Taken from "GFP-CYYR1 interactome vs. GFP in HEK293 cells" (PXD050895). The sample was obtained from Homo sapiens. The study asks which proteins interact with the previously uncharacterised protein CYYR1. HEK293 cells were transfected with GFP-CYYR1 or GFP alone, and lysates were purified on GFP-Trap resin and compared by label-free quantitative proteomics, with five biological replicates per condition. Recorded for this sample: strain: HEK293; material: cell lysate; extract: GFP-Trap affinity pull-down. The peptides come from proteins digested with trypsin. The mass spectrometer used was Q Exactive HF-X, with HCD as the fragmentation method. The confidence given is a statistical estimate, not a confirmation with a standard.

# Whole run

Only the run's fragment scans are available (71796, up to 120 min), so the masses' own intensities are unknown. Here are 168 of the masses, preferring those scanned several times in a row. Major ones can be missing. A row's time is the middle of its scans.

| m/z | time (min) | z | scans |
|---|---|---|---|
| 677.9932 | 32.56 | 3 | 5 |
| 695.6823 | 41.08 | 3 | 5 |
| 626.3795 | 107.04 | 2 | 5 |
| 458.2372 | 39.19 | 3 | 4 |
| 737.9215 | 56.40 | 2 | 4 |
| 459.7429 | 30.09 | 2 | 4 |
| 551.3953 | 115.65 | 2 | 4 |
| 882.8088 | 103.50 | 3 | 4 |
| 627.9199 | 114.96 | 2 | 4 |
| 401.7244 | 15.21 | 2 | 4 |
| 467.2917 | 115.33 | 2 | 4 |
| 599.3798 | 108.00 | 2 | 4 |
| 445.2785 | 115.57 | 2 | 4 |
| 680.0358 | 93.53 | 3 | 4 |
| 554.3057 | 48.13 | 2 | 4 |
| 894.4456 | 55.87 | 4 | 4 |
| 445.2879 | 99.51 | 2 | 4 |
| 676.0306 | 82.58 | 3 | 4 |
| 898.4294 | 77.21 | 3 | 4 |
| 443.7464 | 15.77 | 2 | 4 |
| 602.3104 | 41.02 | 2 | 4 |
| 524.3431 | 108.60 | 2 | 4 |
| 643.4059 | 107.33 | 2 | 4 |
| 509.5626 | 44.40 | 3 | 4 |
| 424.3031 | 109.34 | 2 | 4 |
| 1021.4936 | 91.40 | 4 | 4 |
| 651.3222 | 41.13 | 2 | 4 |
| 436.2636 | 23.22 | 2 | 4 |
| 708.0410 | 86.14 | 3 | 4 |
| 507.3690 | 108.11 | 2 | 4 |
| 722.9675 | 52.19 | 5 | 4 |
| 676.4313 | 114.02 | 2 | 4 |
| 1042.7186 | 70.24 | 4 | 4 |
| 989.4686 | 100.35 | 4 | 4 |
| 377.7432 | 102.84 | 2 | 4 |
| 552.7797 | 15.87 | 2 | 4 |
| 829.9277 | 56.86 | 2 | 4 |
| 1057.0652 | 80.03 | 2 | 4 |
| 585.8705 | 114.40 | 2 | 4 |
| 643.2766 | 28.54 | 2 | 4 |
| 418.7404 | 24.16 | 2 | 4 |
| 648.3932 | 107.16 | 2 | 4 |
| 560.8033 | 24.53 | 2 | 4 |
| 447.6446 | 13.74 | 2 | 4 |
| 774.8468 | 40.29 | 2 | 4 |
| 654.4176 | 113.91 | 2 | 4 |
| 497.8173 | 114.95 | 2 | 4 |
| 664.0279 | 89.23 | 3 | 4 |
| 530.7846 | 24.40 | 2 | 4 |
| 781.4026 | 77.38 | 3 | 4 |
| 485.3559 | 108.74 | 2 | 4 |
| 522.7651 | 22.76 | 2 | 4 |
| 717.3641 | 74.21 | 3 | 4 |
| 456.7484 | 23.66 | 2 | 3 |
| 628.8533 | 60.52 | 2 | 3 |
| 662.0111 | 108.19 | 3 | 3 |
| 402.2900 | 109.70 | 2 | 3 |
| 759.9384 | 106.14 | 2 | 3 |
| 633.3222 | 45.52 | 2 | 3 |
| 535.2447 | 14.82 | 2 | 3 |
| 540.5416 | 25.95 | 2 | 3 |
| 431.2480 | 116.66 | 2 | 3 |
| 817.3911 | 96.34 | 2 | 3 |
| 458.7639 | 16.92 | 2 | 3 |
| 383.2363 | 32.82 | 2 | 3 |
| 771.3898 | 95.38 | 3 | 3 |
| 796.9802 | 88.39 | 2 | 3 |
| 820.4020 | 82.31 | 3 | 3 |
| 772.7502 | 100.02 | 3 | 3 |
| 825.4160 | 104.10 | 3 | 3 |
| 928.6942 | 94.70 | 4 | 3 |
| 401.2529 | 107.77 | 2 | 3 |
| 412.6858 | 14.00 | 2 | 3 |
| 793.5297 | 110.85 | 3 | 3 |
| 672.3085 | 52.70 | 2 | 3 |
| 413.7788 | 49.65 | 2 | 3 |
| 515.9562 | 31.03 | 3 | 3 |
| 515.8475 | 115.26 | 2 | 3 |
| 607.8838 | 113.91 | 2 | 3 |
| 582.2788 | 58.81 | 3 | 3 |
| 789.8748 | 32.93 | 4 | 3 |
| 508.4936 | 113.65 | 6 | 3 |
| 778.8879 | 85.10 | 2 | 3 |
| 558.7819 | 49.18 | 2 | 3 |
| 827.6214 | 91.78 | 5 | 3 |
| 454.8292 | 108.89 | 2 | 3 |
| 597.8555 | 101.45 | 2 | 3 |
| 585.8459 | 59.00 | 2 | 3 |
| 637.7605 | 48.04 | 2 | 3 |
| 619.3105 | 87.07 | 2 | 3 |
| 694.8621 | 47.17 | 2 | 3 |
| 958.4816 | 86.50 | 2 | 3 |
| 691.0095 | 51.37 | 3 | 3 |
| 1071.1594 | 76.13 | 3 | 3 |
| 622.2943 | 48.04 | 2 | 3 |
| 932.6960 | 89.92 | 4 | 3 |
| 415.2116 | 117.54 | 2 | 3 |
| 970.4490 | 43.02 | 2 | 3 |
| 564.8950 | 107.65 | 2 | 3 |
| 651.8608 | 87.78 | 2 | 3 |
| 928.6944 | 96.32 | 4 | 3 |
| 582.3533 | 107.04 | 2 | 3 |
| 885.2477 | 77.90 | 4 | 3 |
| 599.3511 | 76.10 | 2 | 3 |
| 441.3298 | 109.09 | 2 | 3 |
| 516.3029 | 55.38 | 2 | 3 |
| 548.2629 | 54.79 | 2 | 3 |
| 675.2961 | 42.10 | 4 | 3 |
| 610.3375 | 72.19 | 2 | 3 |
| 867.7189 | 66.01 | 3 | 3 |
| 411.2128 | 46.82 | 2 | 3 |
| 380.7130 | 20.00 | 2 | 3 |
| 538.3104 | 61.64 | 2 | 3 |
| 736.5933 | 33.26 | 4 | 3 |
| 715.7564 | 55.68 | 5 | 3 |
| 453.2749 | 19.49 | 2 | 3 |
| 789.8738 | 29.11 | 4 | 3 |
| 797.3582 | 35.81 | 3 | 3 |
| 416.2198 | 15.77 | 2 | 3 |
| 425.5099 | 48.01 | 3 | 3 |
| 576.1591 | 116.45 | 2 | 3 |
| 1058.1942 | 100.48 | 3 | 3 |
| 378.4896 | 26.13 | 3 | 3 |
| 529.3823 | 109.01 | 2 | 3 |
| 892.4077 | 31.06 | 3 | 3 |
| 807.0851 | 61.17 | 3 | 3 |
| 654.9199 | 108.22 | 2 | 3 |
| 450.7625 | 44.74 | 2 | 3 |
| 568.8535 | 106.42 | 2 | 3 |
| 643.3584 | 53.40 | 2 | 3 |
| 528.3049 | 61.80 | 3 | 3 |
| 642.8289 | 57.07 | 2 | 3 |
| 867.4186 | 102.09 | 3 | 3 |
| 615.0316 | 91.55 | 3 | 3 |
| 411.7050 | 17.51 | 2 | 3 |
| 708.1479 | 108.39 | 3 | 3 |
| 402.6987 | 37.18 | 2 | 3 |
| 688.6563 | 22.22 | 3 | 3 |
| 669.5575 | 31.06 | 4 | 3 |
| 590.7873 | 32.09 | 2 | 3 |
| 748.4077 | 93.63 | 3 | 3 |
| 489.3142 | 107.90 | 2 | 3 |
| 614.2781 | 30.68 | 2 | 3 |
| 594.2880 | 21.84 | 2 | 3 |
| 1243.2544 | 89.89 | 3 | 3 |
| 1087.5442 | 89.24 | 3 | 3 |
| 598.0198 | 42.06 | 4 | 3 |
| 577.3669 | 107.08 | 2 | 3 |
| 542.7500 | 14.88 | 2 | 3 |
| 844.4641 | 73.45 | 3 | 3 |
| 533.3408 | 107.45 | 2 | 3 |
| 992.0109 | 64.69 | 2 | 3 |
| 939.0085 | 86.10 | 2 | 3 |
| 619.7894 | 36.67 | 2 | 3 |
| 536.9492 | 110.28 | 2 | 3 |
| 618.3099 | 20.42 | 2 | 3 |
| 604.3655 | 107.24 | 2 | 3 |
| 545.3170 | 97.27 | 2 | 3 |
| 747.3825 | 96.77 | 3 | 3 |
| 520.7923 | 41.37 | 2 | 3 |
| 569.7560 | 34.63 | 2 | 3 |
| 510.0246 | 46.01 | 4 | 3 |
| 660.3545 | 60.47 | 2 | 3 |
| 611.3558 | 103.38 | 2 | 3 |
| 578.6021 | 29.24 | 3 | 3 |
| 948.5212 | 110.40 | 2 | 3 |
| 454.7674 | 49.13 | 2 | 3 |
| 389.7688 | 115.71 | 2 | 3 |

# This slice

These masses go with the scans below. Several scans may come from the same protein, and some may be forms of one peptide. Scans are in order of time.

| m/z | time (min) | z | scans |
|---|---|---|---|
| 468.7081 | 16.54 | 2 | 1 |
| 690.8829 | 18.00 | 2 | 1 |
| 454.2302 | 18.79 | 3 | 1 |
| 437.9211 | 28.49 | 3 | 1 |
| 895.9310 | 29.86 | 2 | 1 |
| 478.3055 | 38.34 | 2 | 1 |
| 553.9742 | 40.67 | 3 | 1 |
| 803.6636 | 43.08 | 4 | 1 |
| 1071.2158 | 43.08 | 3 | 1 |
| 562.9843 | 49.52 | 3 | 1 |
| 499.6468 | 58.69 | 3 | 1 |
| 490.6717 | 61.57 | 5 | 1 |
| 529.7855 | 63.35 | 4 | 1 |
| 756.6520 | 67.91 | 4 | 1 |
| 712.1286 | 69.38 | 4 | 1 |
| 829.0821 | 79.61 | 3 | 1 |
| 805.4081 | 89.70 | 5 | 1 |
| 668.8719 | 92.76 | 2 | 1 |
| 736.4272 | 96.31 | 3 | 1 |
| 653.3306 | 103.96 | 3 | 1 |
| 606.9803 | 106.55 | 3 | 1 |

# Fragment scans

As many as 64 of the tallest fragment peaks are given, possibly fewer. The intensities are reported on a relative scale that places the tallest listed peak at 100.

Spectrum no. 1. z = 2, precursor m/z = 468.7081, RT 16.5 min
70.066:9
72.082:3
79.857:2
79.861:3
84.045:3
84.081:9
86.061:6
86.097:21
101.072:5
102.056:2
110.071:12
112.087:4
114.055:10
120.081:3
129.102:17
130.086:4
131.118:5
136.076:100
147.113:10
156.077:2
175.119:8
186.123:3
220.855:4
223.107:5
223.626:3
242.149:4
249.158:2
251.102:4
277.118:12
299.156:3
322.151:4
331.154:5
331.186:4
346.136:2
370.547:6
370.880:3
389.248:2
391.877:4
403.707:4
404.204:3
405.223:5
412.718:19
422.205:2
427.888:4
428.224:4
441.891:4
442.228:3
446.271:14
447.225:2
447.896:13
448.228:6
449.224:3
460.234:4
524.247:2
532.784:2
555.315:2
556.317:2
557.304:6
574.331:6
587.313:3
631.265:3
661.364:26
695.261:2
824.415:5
Fragment ions:
m/z 175.12: y1
m/z 322.15: y2
m/z 695.26: y5
m/z 242.15: b2
m/z 631.27: y5-CH4SO
m/z 84.05: immonium E-H2O
m/z 86.10: immonium L/I
m/z 101.07: immonium Q
m/z 102.06: immonium E
m/z 112.09: immonium R-NH3
Rank 1: LQEDEM(+15.99)R
Confidence: 85%
Next best: n/a
From: UBX domain-containing protein 1 (UBXN1, Q04323)

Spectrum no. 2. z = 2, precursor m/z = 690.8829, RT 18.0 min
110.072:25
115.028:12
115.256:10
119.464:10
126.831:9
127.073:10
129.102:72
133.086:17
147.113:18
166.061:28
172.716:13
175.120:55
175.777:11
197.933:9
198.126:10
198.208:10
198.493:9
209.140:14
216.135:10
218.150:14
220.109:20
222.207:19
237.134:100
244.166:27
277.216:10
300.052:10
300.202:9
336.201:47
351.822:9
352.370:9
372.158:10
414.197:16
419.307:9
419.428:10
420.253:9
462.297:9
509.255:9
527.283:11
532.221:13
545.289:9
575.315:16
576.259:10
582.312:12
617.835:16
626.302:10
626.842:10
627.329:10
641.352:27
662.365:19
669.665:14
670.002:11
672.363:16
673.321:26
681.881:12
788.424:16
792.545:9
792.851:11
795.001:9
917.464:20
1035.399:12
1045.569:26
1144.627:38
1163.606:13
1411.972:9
Fragment ions:
m/z 147.11: y1
m/z 218.15: y2
m/z 788.42: y7
m/z 917.46: y8
m/z 1045.57: y9
m/z 1144.63: y10
m/z 641.35: y11²⁺
m/z 237.13: b2
m/z 336.20: b3
m/z 1163.61: b10
m/z 582.31: b10²⁺
m/z 617.84: b11²⁺
m/z 129.10: y1-H2O
m/z 209.14: a2
m/z 681.88: precursor-H2O²⁺
m/z 110.07: immonium H
Rank 1: VHVKEGERLDAK
Confidence: 99%
Next best: n/a
From: Cytoplasmic FMR1-interacting protein 1 (CYFIP1, Q7L576)

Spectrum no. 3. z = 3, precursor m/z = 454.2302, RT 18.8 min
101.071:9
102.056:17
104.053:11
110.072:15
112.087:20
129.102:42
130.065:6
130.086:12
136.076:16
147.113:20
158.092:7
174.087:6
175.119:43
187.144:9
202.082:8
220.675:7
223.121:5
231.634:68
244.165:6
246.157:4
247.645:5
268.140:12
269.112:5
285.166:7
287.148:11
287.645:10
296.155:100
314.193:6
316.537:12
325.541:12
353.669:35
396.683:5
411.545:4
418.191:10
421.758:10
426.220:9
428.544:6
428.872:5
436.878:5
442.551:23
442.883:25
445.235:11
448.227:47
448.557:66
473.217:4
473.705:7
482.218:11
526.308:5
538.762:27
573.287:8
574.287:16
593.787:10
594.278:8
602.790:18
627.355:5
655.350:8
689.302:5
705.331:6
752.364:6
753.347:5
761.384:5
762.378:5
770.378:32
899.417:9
Fragment ions:
m/z 175.12: y1
m/z 231.63: y3²⁺
m/z 296.16: y4²⁺
m/z 353.67: y5²⁺
m/z 418.19: y6²⁺
m/z 482.22: y7²⁺
m/z 538.76: y8²⁺
m/z 411.55: y9³⁺
m/z 285.17: b2
m/z 526.31: b4
m/z 655.35: b5
m/z 770.38: b6
m/z 899.42: b7
m/z 593.79: b9²⁺
m/z 158.09: y1-NH3
m/z 314.19: y2-NH3
m/z 445.24: y3-NH3
m/z 223.12: y3-NH3²⁺
m/z 573.29: y4-H2O
m/z 287.15: y4-H2O²⁺
m/z 287.65: y4-NH3²⁺
m/z 689.30: y5-NH3
m/z 473.22: y7-H2O²⁺
m/z 473.71: y7-NH3²⁺
m/z 268.14: b2-NH3
m/z 752.36: b6-H2O
m/z 753.35: b6-NH3
m/z 101.07: a1
m/z 627.36: a5
m/z 448.23: precursor-H2O³⁺
m/z 448.56: precursor-NH3³⁺
m/z 102.06: immonium E
m/z 104.05: immonium M
m/z 112.09: immonium R-NH3
Rank 1: QRLQEDEMRR
Confidence: 99%
Next best: n/a
From: UBX domain-containing protein 1 (UBXN1, Q04323)

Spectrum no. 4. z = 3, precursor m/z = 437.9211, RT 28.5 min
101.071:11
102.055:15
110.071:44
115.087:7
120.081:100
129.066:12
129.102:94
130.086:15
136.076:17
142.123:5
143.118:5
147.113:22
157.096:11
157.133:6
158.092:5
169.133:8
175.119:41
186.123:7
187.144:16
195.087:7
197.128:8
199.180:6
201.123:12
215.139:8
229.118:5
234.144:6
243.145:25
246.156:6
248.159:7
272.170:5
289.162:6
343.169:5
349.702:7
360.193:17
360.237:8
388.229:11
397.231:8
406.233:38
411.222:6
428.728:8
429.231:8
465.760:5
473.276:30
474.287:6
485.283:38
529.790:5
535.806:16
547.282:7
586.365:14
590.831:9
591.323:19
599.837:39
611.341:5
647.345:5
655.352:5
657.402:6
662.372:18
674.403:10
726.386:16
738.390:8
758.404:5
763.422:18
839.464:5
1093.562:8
Fragment ions:
m/z 175.12: y1
m/z 246.16: y2
m/z 360.19: y3
m/z 473.28: y4
m/z 586.37: y5
m/z 657.40: y6
m/z 535.81: y9²⁺
m/z 599.84: y10²⁺
m/z 655.35: b5
m/z 726.39: b6
m/z 839.46: b7
m/z 158.09: y1-NH3
m/z 343.17: y3-NH3
m/z 590.83: y10-H2O²⁺
m/z 591.32: y10-NH3²⁺
m/z 101.07: immonium Q
m/z 102.06: immonium E
Rank 1: IQREQALLNAR
Confidence: 99%
Next best: n/a
From: Activating signal cointegrator 1 complex subunit 3 (ASCC3, Q8N3C0)
Likely co-fragmented peptide: AGVENGKPTHFTVYTK, charge 4, m/z 437.98; its peaks: b2 129.07, y1 147.11, y2 248.16, y3 411.22, y5 611.34, y6 758.40, y9 1093.56

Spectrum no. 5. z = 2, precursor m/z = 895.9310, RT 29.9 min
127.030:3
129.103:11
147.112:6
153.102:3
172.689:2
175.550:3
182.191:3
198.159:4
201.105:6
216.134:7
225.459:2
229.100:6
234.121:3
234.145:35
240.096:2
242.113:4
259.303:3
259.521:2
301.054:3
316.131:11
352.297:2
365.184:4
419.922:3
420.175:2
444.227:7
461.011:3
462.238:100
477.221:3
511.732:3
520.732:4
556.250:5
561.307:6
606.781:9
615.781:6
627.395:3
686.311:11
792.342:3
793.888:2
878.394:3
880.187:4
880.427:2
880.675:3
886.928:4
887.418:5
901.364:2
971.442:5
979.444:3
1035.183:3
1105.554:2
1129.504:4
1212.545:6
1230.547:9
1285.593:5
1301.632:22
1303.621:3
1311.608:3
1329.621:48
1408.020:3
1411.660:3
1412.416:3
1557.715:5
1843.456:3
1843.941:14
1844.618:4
Fragment ions:
m/z 147.11: y1
m/z 234.15: y2
m/z 365.18: y3
m/z 462.24: y4
m/z 561.31: y5
m/z 1105.55: y11
m/z 686.31: b6
m/z 971.44: b9
m/z 1129.50: b11
m/z 1230.55: b12
m/z 615.78: b12²⁺
m/z 1329.62: b13
m/z 1557.72: b15
m/z 129.10: y1-H2O
m/z 216.13: y2-H2O
m/z 444.23: y4-H2O
m/z 477.22: b9-H2O²⁺
m/z 520.73: b10-H2O²⁺
m/z 556.25: b11-H2O²⁺
m/z 1212.55: b12-H2O
m/z 606.78: b12-H2O²⁺
m/z 1311.61: b13-H2O
m/z 1301.63: a13
m/z 886.93: precursor-H2O²⁺
m/z 887.42: precursor-NH3²⁺
m/z 201.11: internal-PM-CO
m/z 229.10: internal-PM
m/z 316.13: internal-PMS
Rank 1: RAAEEEPSTSATVPMSK
Confidence: 99%
Next best: n/a
From: RING-type E3 ubiquitin-protein ligase PPIL2 (PPIL2, Q13356)

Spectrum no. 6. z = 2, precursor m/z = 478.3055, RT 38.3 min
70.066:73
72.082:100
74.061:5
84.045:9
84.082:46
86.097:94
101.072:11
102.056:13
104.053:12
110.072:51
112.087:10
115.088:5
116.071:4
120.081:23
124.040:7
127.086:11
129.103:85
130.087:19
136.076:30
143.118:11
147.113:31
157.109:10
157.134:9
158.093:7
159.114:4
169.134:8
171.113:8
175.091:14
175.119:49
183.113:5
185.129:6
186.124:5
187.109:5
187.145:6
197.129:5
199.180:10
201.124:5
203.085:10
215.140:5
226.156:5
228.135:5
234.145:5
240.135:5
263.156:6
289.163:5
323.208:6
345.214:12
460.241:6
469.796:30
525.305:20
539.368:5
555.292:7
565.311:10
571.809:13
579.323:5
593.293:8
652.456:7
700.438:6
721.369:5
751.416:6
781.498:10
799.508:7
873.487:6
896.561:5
Fragment ions:
m/z 175.12: y1
m/z 700.44: y6
m/z 799.51: y7
m/z 539.37: b5
m/z 652.46: b6
m/z 781.50: b7
m/z 157.11: y1-H2O
m/z 158.09: y1-NH3
m/z 469.80: precursor-NH3²⁺
m/z 72.08: immonium V
m/z 84.05: immonium E-H2O
m/z 86.10: immonium L/I
m/z 102.06: immonium E
m/z 112.09: immonium R-NH3
Rank 1: RVLGLLER
Confidence: 99%
Next best: n/a
From: Nondiscriminating glutamyl-tRNA synthetase EARS2, mitochondrial (EARS2, Q5JPH6)

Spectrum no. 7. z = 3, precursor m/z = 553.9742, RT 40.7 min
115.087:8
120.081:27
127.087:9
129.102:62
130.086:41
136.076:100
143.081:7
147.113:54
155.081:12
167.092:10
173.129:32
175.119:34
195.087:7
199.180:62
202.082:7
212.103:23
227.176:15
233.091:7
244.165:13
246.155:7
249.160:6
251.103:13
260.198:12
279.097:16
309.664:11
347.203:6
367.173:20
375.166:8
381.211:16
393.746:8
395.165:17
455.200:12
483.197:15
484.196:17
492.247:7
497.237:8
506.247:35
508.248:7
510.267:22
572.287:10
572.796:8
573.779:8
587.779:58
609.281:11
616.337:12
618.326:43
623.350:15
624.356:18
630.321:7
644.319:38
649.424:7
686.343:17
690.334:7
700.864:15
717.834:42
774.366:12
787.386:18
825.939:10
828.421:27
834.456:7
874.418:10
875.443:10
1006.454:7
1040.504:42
Fragment ions:
m/z 147.11: y1
m/z 260.20: y2
m/z 649.42: y5
m/z 393.75: y6²⁺
m/z 686.34: b6
m/z 787.39: b7
m/z 874.42: b8
m/z 506.25: b9²⁺
m/z 587.78: b10²⁺
m/z 644.32: b11²⁺
m/z 700.86: b12²⁺
m/z 129.10: y1-H2O
m/z 130.09: y1-NH3
m/z 120.08: b2-NH3²⁺
m/z 497.24: b9-H2O²⁺
m/z 136.08: immonium Y
Rank 1: RVVSEDTSHYILIK
Confidence: 99%
Next best: n/a
From: DNA excision repair protein ERCC-5 (ERCC5, P28715)

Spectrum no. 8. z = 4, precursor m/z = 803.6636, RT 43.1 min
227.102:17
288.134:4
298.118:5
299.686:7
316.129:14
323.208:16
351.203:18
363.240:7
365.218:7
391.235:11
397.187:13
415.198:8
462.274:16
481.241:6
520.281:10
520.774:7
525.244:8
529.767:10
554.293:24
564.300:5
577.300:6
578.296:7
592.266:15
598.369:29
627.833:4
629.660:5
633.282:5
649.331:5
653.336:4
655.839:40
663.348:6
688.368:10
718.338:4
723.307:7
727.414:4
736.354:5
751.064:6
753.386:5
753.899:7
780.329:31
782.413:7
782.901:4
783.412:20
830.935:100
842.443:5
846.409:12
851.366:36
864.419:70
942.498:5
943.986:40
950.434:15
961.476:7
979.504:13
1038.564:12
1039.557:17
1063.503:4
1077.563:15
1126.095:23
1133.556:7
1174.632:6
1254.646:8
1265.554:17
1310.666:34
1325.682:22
Fragment ions:
m/z 598.37: y5
m/z 299.69: y5²⁺
m/z 727.41: y6
m/z 942.50: y8
m/z 1039.56: y9
m/z 520.28: y9²⁺
m/z 1310.67: y12
m/z 655.84: y12²⁺
m/z 753.90: y14²⁺
m/z 782.41: y15²⁺
m/z 830.94: y16²⁺
m/z 554.29: y16³⁺
m/z 943.99: y18²⁺
m/z 629.66: y18³⁺
m/z 979.50: y19²⁺
m/z 653.34: y19³⁺
m/z 1077.56: y21²⁺
m/z 1126.10: y22²⁺
m/z 751.06: y22³⁺
m/z 1174.63: y23²⁺
m/z 783.41: y23³⁺
m/z 649.33: b7
m/z 736.35: b8
m/z 864.42: b9
m/z 961.48: b10
m/z 481.24: b10²⁺
m/z 529.77: b11²⁺
m/z 578.30: b12²⁺
m/z 1254.65: b13
m/z 627.83: b13²⁺
m/z 1325.68: b14
m/z 663.35: b14²⁺
m/z 846.41: b9-H2O
m/z 227.10: internal-PE
m/z 351.20: internal-PGPV
m/z 365.22: internal-PPVA
m/z 391.24: internal-PPPV
m/z 462.27: internal-PPPVA
m/z 577.30: internal-PEPGPV
Rank 1: KYGGSVGSQPPPVAPEPGPVPSSPSQEPPTKR
Confidence: 99%
Next best: n/a
From: UBX domain-containing protein 1 (UBXN1, Q04323)

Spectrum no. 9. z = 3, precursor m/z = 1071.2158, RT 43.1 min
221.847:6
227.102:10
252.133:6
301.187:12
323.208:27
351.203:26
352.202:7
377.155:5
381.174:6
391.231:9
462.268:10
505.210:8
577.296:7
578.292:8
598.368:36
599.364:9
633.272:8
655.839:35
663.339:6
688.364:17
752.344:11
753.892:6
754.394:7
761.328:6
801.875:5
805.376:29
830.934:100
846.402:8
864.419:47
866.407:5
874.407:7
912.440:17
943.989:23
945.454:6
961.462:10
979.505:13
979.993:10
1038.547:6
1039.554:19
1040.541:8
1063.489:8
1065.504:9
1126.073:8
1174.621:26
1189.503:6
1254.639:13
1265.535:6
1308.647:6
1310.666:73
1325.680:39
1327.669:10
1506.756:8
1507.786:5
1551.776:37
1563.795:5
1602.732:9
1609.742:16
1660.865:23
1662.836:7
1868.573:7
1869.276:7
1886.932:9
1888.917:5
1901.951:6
Same neutral mass as scan 8, at another charge and at about the same time. Shared peaks include that scan's y12, y12²⁺, y14²⁺, y16²⁺, y18²⁺, y19²⁺, y22²⁺ and y23²⁺.
Fragment ions:
m/z 598.37: y5
m/z 1039.55: y9
m/z 1310.67: y12
m/z 655.84: y12²⁺
m/z 753.89: y14²⁺
m/z 1563.80: y15
m/z 1660.87: y16
m/z 830.93: y16²⁺
m/z 1886.93: y18
m/z 943.99: y18²⁺
m/z 979.51: y19²⁺
m/z 1126.07: y22²⁺
m/z 1174.62: y23²⁺
m/z 864.42: b9
m/z 961.46: b10
m/z 578.29: b12²⁺
m/z 1254.64: b13
m/z 1325.68: b14
m/z 663.34: b14²⁺
m/z 1551.78: b16
m/z 1901.95: b20
m/z 846.40: b9-H2O
m/z 1308.65: b14-NH3
m/z 227.10: internal-PE
m/z 252.13: internal-PGP
m/z 351.20: internal-PGPV
m/z 381.17: internal-PEPG
m/z 391.23: internal-PPPV
m/z 462.27: internal-PPPVA
m/z 577.30: internal-PEPGPV
m/z 754.39: y14²⁺+i
Rank 1: KYGGSVGSQPPPVAPEPGPVPSSPSQEPPTKR
Confidence: 90%
Next best: n/a
From: UBX domain-containing protein 1 (UBXN1, Q04323)

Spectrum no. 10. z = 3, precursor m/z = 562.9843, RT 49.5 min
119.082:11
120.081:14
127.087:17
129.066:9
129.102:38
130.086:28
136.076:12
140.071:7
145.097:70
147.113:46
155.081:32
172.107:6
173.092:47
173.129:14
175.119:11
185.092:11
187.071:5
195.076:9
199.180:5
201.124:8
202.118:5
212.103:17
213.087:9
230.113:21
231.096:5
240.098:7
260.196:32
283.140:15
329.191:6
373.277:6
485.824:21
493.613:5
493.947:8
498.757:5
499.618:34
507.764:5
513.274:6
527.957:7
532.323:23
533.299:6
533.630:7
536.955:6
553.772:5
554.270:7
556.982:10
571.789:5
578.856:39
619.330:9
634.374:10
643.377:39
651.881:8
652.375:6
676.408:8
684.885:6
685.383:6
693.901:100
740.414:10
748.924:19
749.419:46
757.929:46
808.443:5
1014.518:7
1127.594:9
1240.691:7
Fragment ions:
m/z 147.11: y1
m/z 260.20: y2
m/z 373.28: y3
m/z 485.82: y8²⁺
m/z 578.86: y10²⁺
m/z 643.38: y11²⁺
m/z 693.90: y12²⁺
m/z 757.93: y13²⁺
m/z 173.09: b2
m/z 129.10: y1-H2O
m/z 130.09: y1-NH3
m/z 634.37: y11-H2O²⁺
m/z 685.38: y12-NH3²⁺
m/z 748.92: y13-H2O²⁺
m/z 749.42: y13-NH3²⁺
m/z 155.08: b2-H2O
m/z 283.14: b3-H2O
m/z 145.10: a2
m/z 556.98: precursor-H2O³⁺
m/z 173.13: internal-VT-CO
m/z 187.07: internal-EG
m/z 201.12: internal-VT
m/z 202.12: internal-TQ-CO
m/z 212.10: internal-TQ-H2O
m/z 213.09: internal-TE-H2O
m/z 230.11: internal-TQ
m/z 231.10: internal-TE
Rank 1: ATQTEGELRVTQILK
Confidence: 99%
Next best: n/a
From: BolA-like protein 3 (BOLA3, Q53S33)

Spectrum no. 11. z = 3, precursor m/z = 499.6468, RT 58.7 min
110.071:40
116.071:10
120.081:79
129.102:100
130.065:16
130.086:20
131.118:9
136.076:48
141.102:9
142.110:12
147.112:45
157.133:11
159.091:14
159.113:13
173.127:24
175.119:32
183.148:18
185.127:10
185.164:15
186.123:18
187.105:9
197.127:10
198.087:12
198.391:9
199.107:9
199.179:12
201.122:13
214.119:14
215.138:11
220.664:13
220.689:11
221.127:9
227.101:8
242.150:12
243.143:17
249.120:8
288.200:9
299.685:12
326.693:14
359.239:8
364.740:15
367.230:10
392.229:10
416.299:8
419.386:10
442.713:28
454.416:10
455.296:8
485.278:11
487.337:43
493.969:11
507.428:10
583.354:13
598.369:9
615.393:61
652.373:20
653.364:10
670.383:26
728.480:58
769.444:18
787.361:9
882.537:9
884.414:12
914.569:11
Fragment ions:
m/z 147.11: y1
m/z 416.30: y3
m/z 487.34: y4
m/z 615.39: y5
m/z 728.48: y6
m/z 364.74: y6²⁺
m/z 914.57: y8
m/z 243.14: b2
m/z 455.30: b4
m/z 583.35: b5
m/z 670.38: b6
m/z 769.44: b7
m/z 882.54: b8
m/z 129.10: y1-H2O
m/z 130.09: y1-NH3
m/z 598.37: y5-NH3
m/z 299.69: y5-NH3²⁺
m/z 652.37: b6-H2O
m/z 653.36: b6-NH3
m/z 326.69: b6-H2O²⁺
m/z 493.97: precursor-NH3³⁺
Rank 1: KNVIQSVLQAIRK
Confidence: 99%
Next best: n/a
From: Cytoplasmic FMR1-interacting protein 1 (CYFIP1, Q7L576)

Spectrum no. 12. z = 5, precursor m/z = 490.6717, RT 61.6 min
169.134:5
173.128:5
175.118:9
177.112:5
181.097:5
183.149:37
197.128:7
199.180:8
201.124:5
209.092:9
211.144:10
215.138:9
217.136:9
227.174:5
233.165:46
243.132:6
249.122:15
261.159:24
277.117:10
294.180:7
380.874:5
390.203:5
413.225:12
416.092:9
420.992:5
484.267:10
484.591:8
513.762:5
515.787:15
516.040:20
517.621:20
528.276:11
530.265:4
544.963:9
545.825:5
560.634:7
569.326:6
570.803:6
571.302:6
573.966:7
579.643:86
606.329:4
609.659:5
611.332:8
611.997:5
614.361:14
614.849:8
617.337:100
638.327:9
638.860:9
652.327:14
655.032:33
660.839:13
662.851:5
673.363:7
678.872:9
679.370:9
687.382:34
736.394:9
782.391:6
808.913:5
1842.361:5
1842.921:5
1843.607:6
Fragment ions:
m/z 175.12: y1
m/z 413.23: y3
m/z 569.33: y10²⁺
m/z 517.62: y14³⁺
m/z 560.63: y15³⁺
m/z 579.64: y16³⁺
m/z 617.34: y17³⁺
m/z 655.03: y18³⁺
m/z 687.38: y19³⁺
m/z 261.16: b2
m/z 390.20: b3
m/z 233.17: a2
m/z 183.15: internal-PI-CO
m/z 199.18: internal-IL-CO
m/z 211.14: internal-PI
m/z 227.17: internal-IL
m/z 249.12: internal-FE-CO
m/z 277.12: internal-FE
Rank 1: IFEPILGEGRAEAVLLRGDHTR
Confidence: 99%
Next best: n/a
From: DNA polymerase delta catalytic subunit (POLD1, P28340)

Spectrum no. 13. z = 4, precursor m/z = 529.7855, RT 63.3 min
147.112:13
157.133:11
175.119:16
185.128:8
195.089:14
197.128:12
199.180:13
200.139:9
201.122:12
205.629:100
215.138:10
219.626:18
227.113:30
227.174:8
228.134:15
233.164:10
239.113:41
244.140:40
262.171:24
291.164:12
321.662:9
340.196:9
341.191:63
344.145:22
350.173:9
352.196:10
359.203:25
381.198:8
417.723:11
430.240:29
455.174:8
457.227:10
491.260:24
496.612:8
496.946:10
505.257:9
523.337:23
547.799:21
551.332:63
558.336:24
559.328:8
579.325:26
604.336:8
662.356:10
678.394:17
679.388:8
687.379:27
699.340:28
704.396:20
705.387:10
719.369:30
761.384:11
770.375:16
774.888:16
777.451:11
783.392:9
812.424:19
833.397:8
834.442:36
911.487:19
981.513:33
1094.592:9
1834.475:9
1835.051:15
Fragment ions:
m/z 175.12: y1
m/z 359.20: y3
m/z 430.24: y4
m/z 558.34: y5
m/z 687.38: y6
m/z 834.44: y7
m/z 417.72: y7²⁺
m/z 981.51: y8
m/z 491.26: y8²⁺
m/z 1094.59: y9
m/z 547.80: y9²⁺
m/z 604.34: y10²⁺
m/z 719.37: y12²⁺
m/z 783.39: y13²⁺
m/z 244.14: b2
m/z 341.19: b3
m/z 219.63: b4²⁺
m/z 551.33: b5
m/z 679.39: b6
m/z 340.20: b6²⁺
m/z 774.89: y13-NH3²⁺
m/z 227.11: b2-NH3
m/z 662.36: b6-NH3
m/z 523.34: a5
m/z 199.18: internal-LL-CO
m/z 200.14: internal-KA
m/z 227.17: internal-LL
m/z 344.15: internal-DDL
m/z 457.23: internal-DDLL
Rank 1: SRPPLQDDLLFFEKAPSR
Confidence: 99%
Next best: n/a
From: Mitochondrial fission regulator 1 (MTFR1, Q15390)

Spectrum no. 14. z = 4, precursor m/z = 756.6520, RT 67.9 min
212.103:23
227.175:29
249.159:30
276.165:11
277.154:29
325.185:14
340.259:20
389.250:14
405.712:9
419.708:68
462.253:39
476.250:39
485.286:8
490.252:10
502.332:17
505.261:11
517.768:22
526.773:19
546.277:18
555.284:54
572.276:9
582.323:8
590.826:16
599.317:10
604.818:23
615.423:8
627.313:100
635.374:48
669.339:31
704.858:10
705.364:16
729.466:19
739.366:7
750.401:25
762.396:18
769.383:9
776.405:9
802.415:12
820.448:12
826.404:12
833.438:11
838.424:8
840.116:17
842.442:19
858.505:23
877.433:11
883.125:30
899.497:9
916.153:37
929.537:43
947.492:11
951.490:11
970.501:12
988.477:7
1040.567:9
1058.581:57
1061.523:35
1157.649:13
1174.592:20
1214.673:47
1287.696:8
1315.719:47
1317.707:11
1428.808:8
Fragment ions:
m/z 635.37: y11²⁺
m/z 462.25: y12³⁺
m/z 842.44: y16²⁺
m/z 802.42: y22³⁺
m/z 840.12: y23³⁺
m/z 883.13: y24³⁺
m/z 916.15: y25³⁺
m/z 970.50: y26³⁺
m/z 277.15: b2
m/z 505.26: b4
m/z 877.43: b16²⁺
m/z 833.44: y16-H2O²⁺
m/z 951.49: b8-NH3
m/z 476.25: b8-NH3²⁺
m/z 604.82: b10-H2O²⁺
m/z 249.16: a2
m/z 325.19: internal-PVQ
Rank 1: LYVELHRGEELGGGQDPVQLLSGFPRR via the M+1 peak
Confidence: 90%
Next best: n/a
From: UBX domain-containing protein 1 (UBXN1, Q04323)

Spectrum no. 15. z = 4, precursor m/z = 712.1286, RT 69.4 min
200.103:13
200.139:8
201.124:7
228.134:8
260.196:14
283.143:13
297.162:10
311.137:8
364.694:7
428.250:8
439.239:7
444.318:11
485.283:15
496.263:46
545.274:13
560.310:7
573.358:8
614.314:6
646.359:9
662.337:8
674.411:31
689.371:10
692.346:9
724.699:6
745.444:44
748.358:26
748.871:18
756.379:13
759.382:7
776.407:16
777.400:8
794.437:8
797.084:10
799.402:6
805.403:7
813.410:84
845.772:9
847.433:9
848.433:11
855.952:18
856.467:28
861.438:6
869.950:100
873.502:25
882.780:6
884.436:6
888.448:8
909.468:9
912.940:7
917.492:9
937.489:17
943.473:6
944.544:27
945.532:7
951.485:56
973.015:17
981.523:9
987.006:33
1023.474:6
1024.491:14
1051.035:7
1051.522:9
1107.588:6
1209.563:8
Fragment ions:
m/z 260.20: y2
m/z 444.32: y4
m/z 573.36: y5
m/z 674.41: y6
m/z 745.44: y7
m/z 873.50: y8
m/z 944.54: y9
m/z 1107.59: y10
m/z 917.49: y16²⁺
m/z 981.52: y17²⁺
m/z 439.24: b5
m/z 496.26: b6
m/z 297.16: b7²⁺
m/z 756.38: b8
m/z 884.44: b9
m/z 692.35: b13²⁺
m/z 813.41: b15²⁺
m/z 869.95: b16²⁺
m/z 951.49: b17²⁺
m/z 987.01: b18²⁺
m/z 1051.04: b19²⁺
m/z 724.70: b20³⁺
m/z 856.47: y8-NH3
m/z 428.25: y8-H2O²⁺
m/z 973.02: y17-NH3²⁺
m/z 1209.56: b12-H2O
m/z 861.44: b16-NH3²⁺
m/z 200.10: internal-AQ
m/z 485.28: internal-SQRL
Rank 1: RGGPAGPYQQSQRLELYAQATEALLK
Confidence: 99%
Next best: n/a
From: Nondiscriminating glutamyl-tRNA synthetase EARS2, mitochondrial (EARS2, Q5JPH6)

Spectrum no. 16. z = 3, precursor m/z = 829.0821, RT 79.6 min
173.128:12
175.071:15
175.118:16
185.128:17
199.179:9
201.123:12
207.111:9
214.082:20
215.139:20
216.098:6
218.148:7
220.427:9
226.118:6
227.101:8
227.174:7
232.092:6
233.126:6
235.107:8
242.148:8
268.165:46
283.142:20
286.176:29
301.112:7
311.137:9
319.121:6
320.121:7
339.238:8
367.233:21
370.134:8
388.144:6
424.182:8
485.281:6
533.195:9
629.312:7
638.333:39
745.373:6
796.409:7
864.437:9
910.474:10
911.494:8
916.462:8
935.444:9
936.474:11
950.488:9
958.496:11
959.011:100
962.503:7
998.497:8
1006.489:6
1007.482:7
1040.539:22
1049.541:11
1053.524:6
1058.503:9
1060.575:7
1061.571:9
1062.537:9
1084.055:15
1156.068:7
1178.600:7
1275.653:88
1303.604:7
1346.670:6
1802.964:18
Fragment ions:
m/z 1303.60: y10
m/z 916.46: y15²⁺
m/z 235.11: b2
m/z 638.33: y5-NH3
m/z 864.44: y14-NH3²⁺
m/z 1053.52: y17-NH3²⁺
m/z 207.11: a2
Rank 1: FSQQYSTIVKDYELQLMTYK
Confidence: 60%
Next best: n/a
From: Microtubule-actin cross-linking factor 1, isoforms 1/2/3/4/5 (MACF1, Q9UPN3), if the peptide is right

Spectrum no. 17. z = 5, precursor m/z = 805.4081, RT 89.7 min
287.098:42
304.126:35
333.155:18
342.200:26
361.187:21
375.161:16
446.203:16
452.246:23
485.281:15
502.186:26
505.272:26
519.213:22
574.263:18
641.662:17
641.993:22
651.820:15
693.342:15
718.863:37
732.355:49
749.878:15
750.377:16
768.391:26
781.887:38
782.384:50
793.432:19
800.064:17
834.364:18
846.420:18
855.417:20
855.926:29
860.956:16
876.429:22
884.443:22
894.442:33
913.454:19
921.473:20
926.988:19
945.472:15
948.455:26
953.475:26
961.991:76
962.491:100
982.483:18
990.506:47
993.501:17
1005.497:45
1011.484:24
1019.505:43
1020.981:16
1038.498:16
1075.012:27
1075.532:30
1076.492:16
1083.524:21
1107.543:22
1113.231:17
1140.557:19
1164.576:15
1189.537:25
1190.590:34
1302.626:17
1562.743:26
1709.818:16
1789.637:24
Fragment ions:
m/z 894.44: y7
m/z 993.50: y8
m/z 1107.54: y9
m/z 913.45: y15²⁺
m/z 961.99: y16²⁺
m/z 641.66: y16³⁺
m/z 1019.51: y17²⁺
m/z 1083.52: y18²⁺
m/z 1190.59: y20²⁺
m/z 342.20: b3
m/z 1302.63: b11
m/z 651.82: b11²⁺
m/z 876.43: y7-H2O
m/z 953.48: y16-NH3²⁺
m/z 1075.01: y18-NH3²⁺
m/z 361.19: internal-FNV
m/z 641.99: y16³⁺+i
m/z 962.49: y16²⁺+i
Rank 1: DLLTDEPFSRQDIITLQDPTNLDKFNVSNFYHVK
Confidence: 90%
Next best: n/a
From: RING-type E3 ubiquitin-protein ligase PPIL2 (PPIL2, Q13356)

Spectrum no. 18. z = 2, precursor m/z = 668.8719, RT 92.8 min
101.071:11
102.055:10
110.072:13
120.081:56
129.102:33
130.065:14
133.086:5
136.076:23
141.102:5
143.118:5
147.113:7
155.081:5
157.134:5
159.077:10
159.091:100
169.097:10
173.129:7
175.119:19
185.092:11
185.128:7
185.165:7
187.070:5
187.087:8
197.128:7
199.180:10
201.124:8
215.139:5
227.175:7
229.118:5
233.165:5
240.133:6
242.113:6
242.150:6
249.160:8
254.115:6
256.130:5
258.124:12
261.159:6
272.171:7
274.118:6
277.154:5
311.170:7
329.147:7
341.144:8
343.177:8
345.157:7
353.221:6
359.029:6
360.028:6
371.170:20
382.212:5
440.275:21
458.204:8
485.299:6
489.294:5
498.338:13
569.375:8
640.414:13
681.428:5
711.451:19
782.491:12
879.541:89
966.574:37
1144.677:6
Fragment ions:
m/z 175.12: y1
m/z 498.34: y4
m/z 569.38: y5
m/z 640.41: y6
m/z 711.45: y7
m/z 782.49: y8
m/z 879.54: y9
m/z 440.28: y9²⁺
m/z 966.57: y10
m/z 185.09: b2
m/z 371.17: b3
m/z 458.20: b4
m/z 343.18: a3
m/z 141.10: internal-PA-CO
m/z 169.10: internal-PA
m/z 199.18: internal-LL-CO
m/z 227.18: internal-LL
m/z 240.13: internal-PAA
m/z 256.13: internal-SPA
m/z 258.12: internal-AW
m/z 274.12: internal-WS
m/z 311.17: internal-PAAA
m/z 345.16: internal-AWS
m/z 353.22: internal-AAPL
m/z 159.09: immonium W
Rank 1: (+42.01)-AAWSPAAAAPLLR
Confidence: 99%
Next best: n/a
From: BolA-like protein 3 (BOLA3, Q53S33)

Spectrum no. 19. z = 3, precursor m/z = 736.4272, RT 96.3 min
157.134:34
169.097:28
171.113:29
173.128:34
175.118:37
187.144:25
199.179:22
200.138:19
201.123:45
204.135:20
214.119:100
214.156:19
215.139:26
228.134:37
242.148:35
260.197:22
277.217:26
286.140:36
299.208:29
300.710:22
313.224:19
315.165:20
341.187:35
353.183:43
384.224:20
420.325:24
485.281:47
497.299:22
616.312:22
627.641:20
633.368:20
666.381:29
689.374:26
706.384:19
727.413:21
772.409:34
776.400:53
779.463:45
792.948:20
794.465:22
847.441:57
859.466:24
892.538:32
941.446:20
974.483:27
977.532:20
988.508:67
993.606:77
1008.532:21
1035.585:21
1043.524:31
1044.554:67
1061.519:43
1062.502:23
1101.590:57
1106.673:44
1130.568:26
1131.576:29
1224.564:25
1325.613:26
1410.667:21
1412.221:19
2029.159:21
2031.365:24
Fragment ions:
m/z 260.20: y2
m/z 666.38: y5
m/z 779.46: y6
m/z 892.54: y7
m/z 993.61: y8
m/z 497.30: y8²⁺
m/z 1106.67: y9
m/z 859.47: b7
m/z 988.51: b8
m/z 1101.59: b9
m/z 727.41: b6-NH3
m/z 706.38: b12-NH3²⁺
Rank 1: KFQILNDEIITILDKYLK
Confidence: 90%
Next best: n/a
From: Cytoplasmic FMR1-interacting protein 1 (CYFIP1, Q7L576)

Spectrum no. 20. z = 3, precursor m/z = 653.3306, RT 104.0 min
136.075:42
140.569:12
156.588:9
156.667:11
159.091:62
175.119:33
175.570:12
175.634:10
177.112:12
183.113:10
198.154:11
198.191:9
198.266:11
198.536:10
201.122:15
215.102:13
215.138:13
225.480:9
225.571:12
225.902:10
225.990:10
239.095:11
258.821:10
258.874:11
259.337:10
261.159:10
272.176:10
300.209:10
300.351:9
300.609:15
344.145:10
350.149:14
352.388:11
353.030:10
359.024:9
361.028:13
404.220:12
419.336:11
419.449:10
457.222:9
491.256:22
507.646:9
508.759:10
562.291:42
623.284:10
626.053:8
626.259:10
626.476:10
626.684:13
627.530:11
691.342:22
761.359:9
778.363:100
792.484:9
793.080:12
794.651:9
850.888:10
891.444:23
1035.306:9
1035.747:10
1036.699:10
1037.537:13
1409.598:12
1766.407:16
Fragment ions:
m/z 175.12: y1
m/z 404.22: y3
m/z 491.26: y4
m/z 562.29: y5
m/z 691.34: y6
m/z 778.36: y7
m/z 891.44: y8
m/z 215.10: b2
m/z 344.15: b3
m/z 457.22: b4
m/z 183.11: internal-LS-H2O
m/z 201.12: internal-LS
m/z 261.16: internal-LF
m/z 350.15: internal-YW
m/z 136.08: immonium Y
m/z 159.09: immonium W
Rank 1: VDELFLYWLSEASTQR via the M+1 peak
Confidence: 99%
Next best: n/a
From: Serine/threonine-protein phosphatase 2A regulatory subunit B'' subunit beta (PPP2R3B, Q9Y5P8)

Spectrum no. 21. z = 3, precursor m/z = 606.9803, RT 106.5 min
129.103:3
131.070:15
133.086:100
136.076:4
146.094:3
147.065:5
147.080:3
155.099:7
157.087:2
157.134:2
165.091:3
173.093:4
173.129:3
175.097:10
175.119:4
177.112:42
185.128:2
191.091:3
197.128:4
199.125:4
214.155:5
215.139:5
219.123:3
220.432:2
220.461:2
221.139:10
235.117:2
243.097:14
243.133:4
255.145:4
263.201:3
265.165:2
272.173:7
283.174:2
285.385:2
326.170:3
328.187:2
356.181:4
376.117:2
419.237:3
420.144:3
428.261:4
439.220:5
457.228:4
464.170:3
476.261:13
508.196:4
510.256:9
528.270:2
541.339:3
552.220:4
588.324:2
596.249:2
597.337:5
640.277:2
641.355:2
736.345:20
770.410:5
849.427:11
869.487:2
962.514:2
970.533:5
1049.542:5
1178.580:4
Fragment ions:
m/z 175.12: y1
m/z 272.17: y2
m/z 419.24: y3
m/z 476.26: y4
m/z 736.35: y6
m/z 849.43: y7
m/z 962.51: y8
m/z 1049.54: y9
m/z 1178.58: y10
m/z 243.10: b2
m/z 356.18: b3
m/z 457.23: b4
m/z 528.27: b5
m/z 641.36: b6
m/z 255.15: y2-NH3
m/z 439.22: b4-H2O
m/z 510.26: b5-H2O
m/z 328.19: a3
Rank 1: (+42.01)-AELTALESLIEMGFPR
Confidence: 99%
Next best: n/a
From: UBX domain-containing protein 1 (UBXN1, Q04323)

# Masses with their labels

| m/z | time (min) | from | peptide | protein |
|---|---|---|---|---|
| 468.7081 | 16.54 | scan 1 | LQEDEM(+15.99)R | UBXN1 |
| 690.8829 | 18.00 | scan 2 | VHVKEGERLDAK | CYFIP1 |
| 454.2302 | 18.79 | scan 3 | QRLQEDEMRR | UBXN1 |
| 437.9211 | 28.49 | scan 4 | IQREQALLNAR | ASCC3 |
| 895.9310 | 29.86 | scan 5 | RAAEEEPSTSATVPMSK | PPIL2 |
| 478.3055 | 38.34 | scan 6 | RVLGLLER | EARS2 |
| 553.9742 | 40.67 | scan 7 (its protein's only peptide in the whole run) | RVVSEDTSHYILIK | ERCC5 (rests on one peptide) |
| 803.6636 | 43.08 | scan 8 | KYGGSVGSQPPPVAPEPGPVPSSPSQEPPTKR | UBXN1 |
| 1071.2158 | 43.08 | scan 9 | KYGGSVGSQPPPVAPEPGPVPSSPSQEPPTKR | UBXN1 |
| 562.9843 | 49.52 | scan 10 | ATQTEGELRVTQILK | BOLA3 |
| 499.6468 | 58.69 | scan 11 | KNVIQSVLQAIRK | CYFIP1 |
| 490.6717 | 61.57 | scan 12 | IFEPILGEGRAEAVLLRGDHTR | POLD1 |
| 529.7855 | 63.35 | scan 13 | SRPPLQDDLLFFEKAPSR | MTFR1 |
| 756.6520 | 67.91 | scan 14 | LYVELHRGEELGGGQDPVQLLSGFPRR via the M+1 peak | UBXN1 |
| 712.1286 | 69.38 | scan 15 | RGGPAGPYQQSQRLELYAQATEALLK | EARS2 |
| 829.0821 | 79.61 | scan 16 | FSQQYSTIVKDYELQLMTYK (uncertain) | MACF1, if the peptide is right |
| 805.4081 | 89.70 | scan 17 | DLLTDEPFSRQDIITLQDPTNLDKFNVSNFYHVK | PPIL2 |
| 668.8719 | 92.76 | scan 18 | (+42.01)-AAWSPAAAAPLLR | BOLA3 |
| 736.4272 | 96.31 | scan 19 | KFQILNDEIITILDKYLK | CYFIP1 |
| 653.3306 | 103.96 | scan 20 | VDELFLYWLSEASTQR via the M+1 peak | PPP2R3B |
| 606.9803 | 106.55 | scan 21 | (+42.01)-AELTALESLIEMGFPR | UBXN1 |

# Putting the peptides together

- Scans 1, 3, 8, 9, 14 and 21: 5 peptides of UBX domain-containing protein 1 (UBXN1, Q04323). These scans cover residues 2-17, 136-145, 178-209 and 241-267 of its 297 residues.
- Scans 2, 11 and 19: 3 peptides of Cytoplasmic FMR1-interacting protein 1 (CYFIP1, Q7L576). These scans cover residues 504-516, 1035-1046 and 1210-1227 of its 1253 residues.
- Scans 5 and 17: 2 peptides of RING-type E3 ubiquitin-protein ligase PPIL2 (PPIL2, Q13356). These scans cover residues 143-176 and 491-507 of its 520 residues.
- Scans 6 and 15: 2 peptides of Nondiscriminating glutamyl-tRNA synthetase EARS2, mitochondrial (EARS2, Q5JPH6). These scans cover residues 108-133 and 448-455 of its 523 residues.
- Scans 10 and 18: 2 peptides of BolA-like protein 3 (BOLA3, Q53S33). These scans cover residues 2-14 and 27-41 of its 107 residues.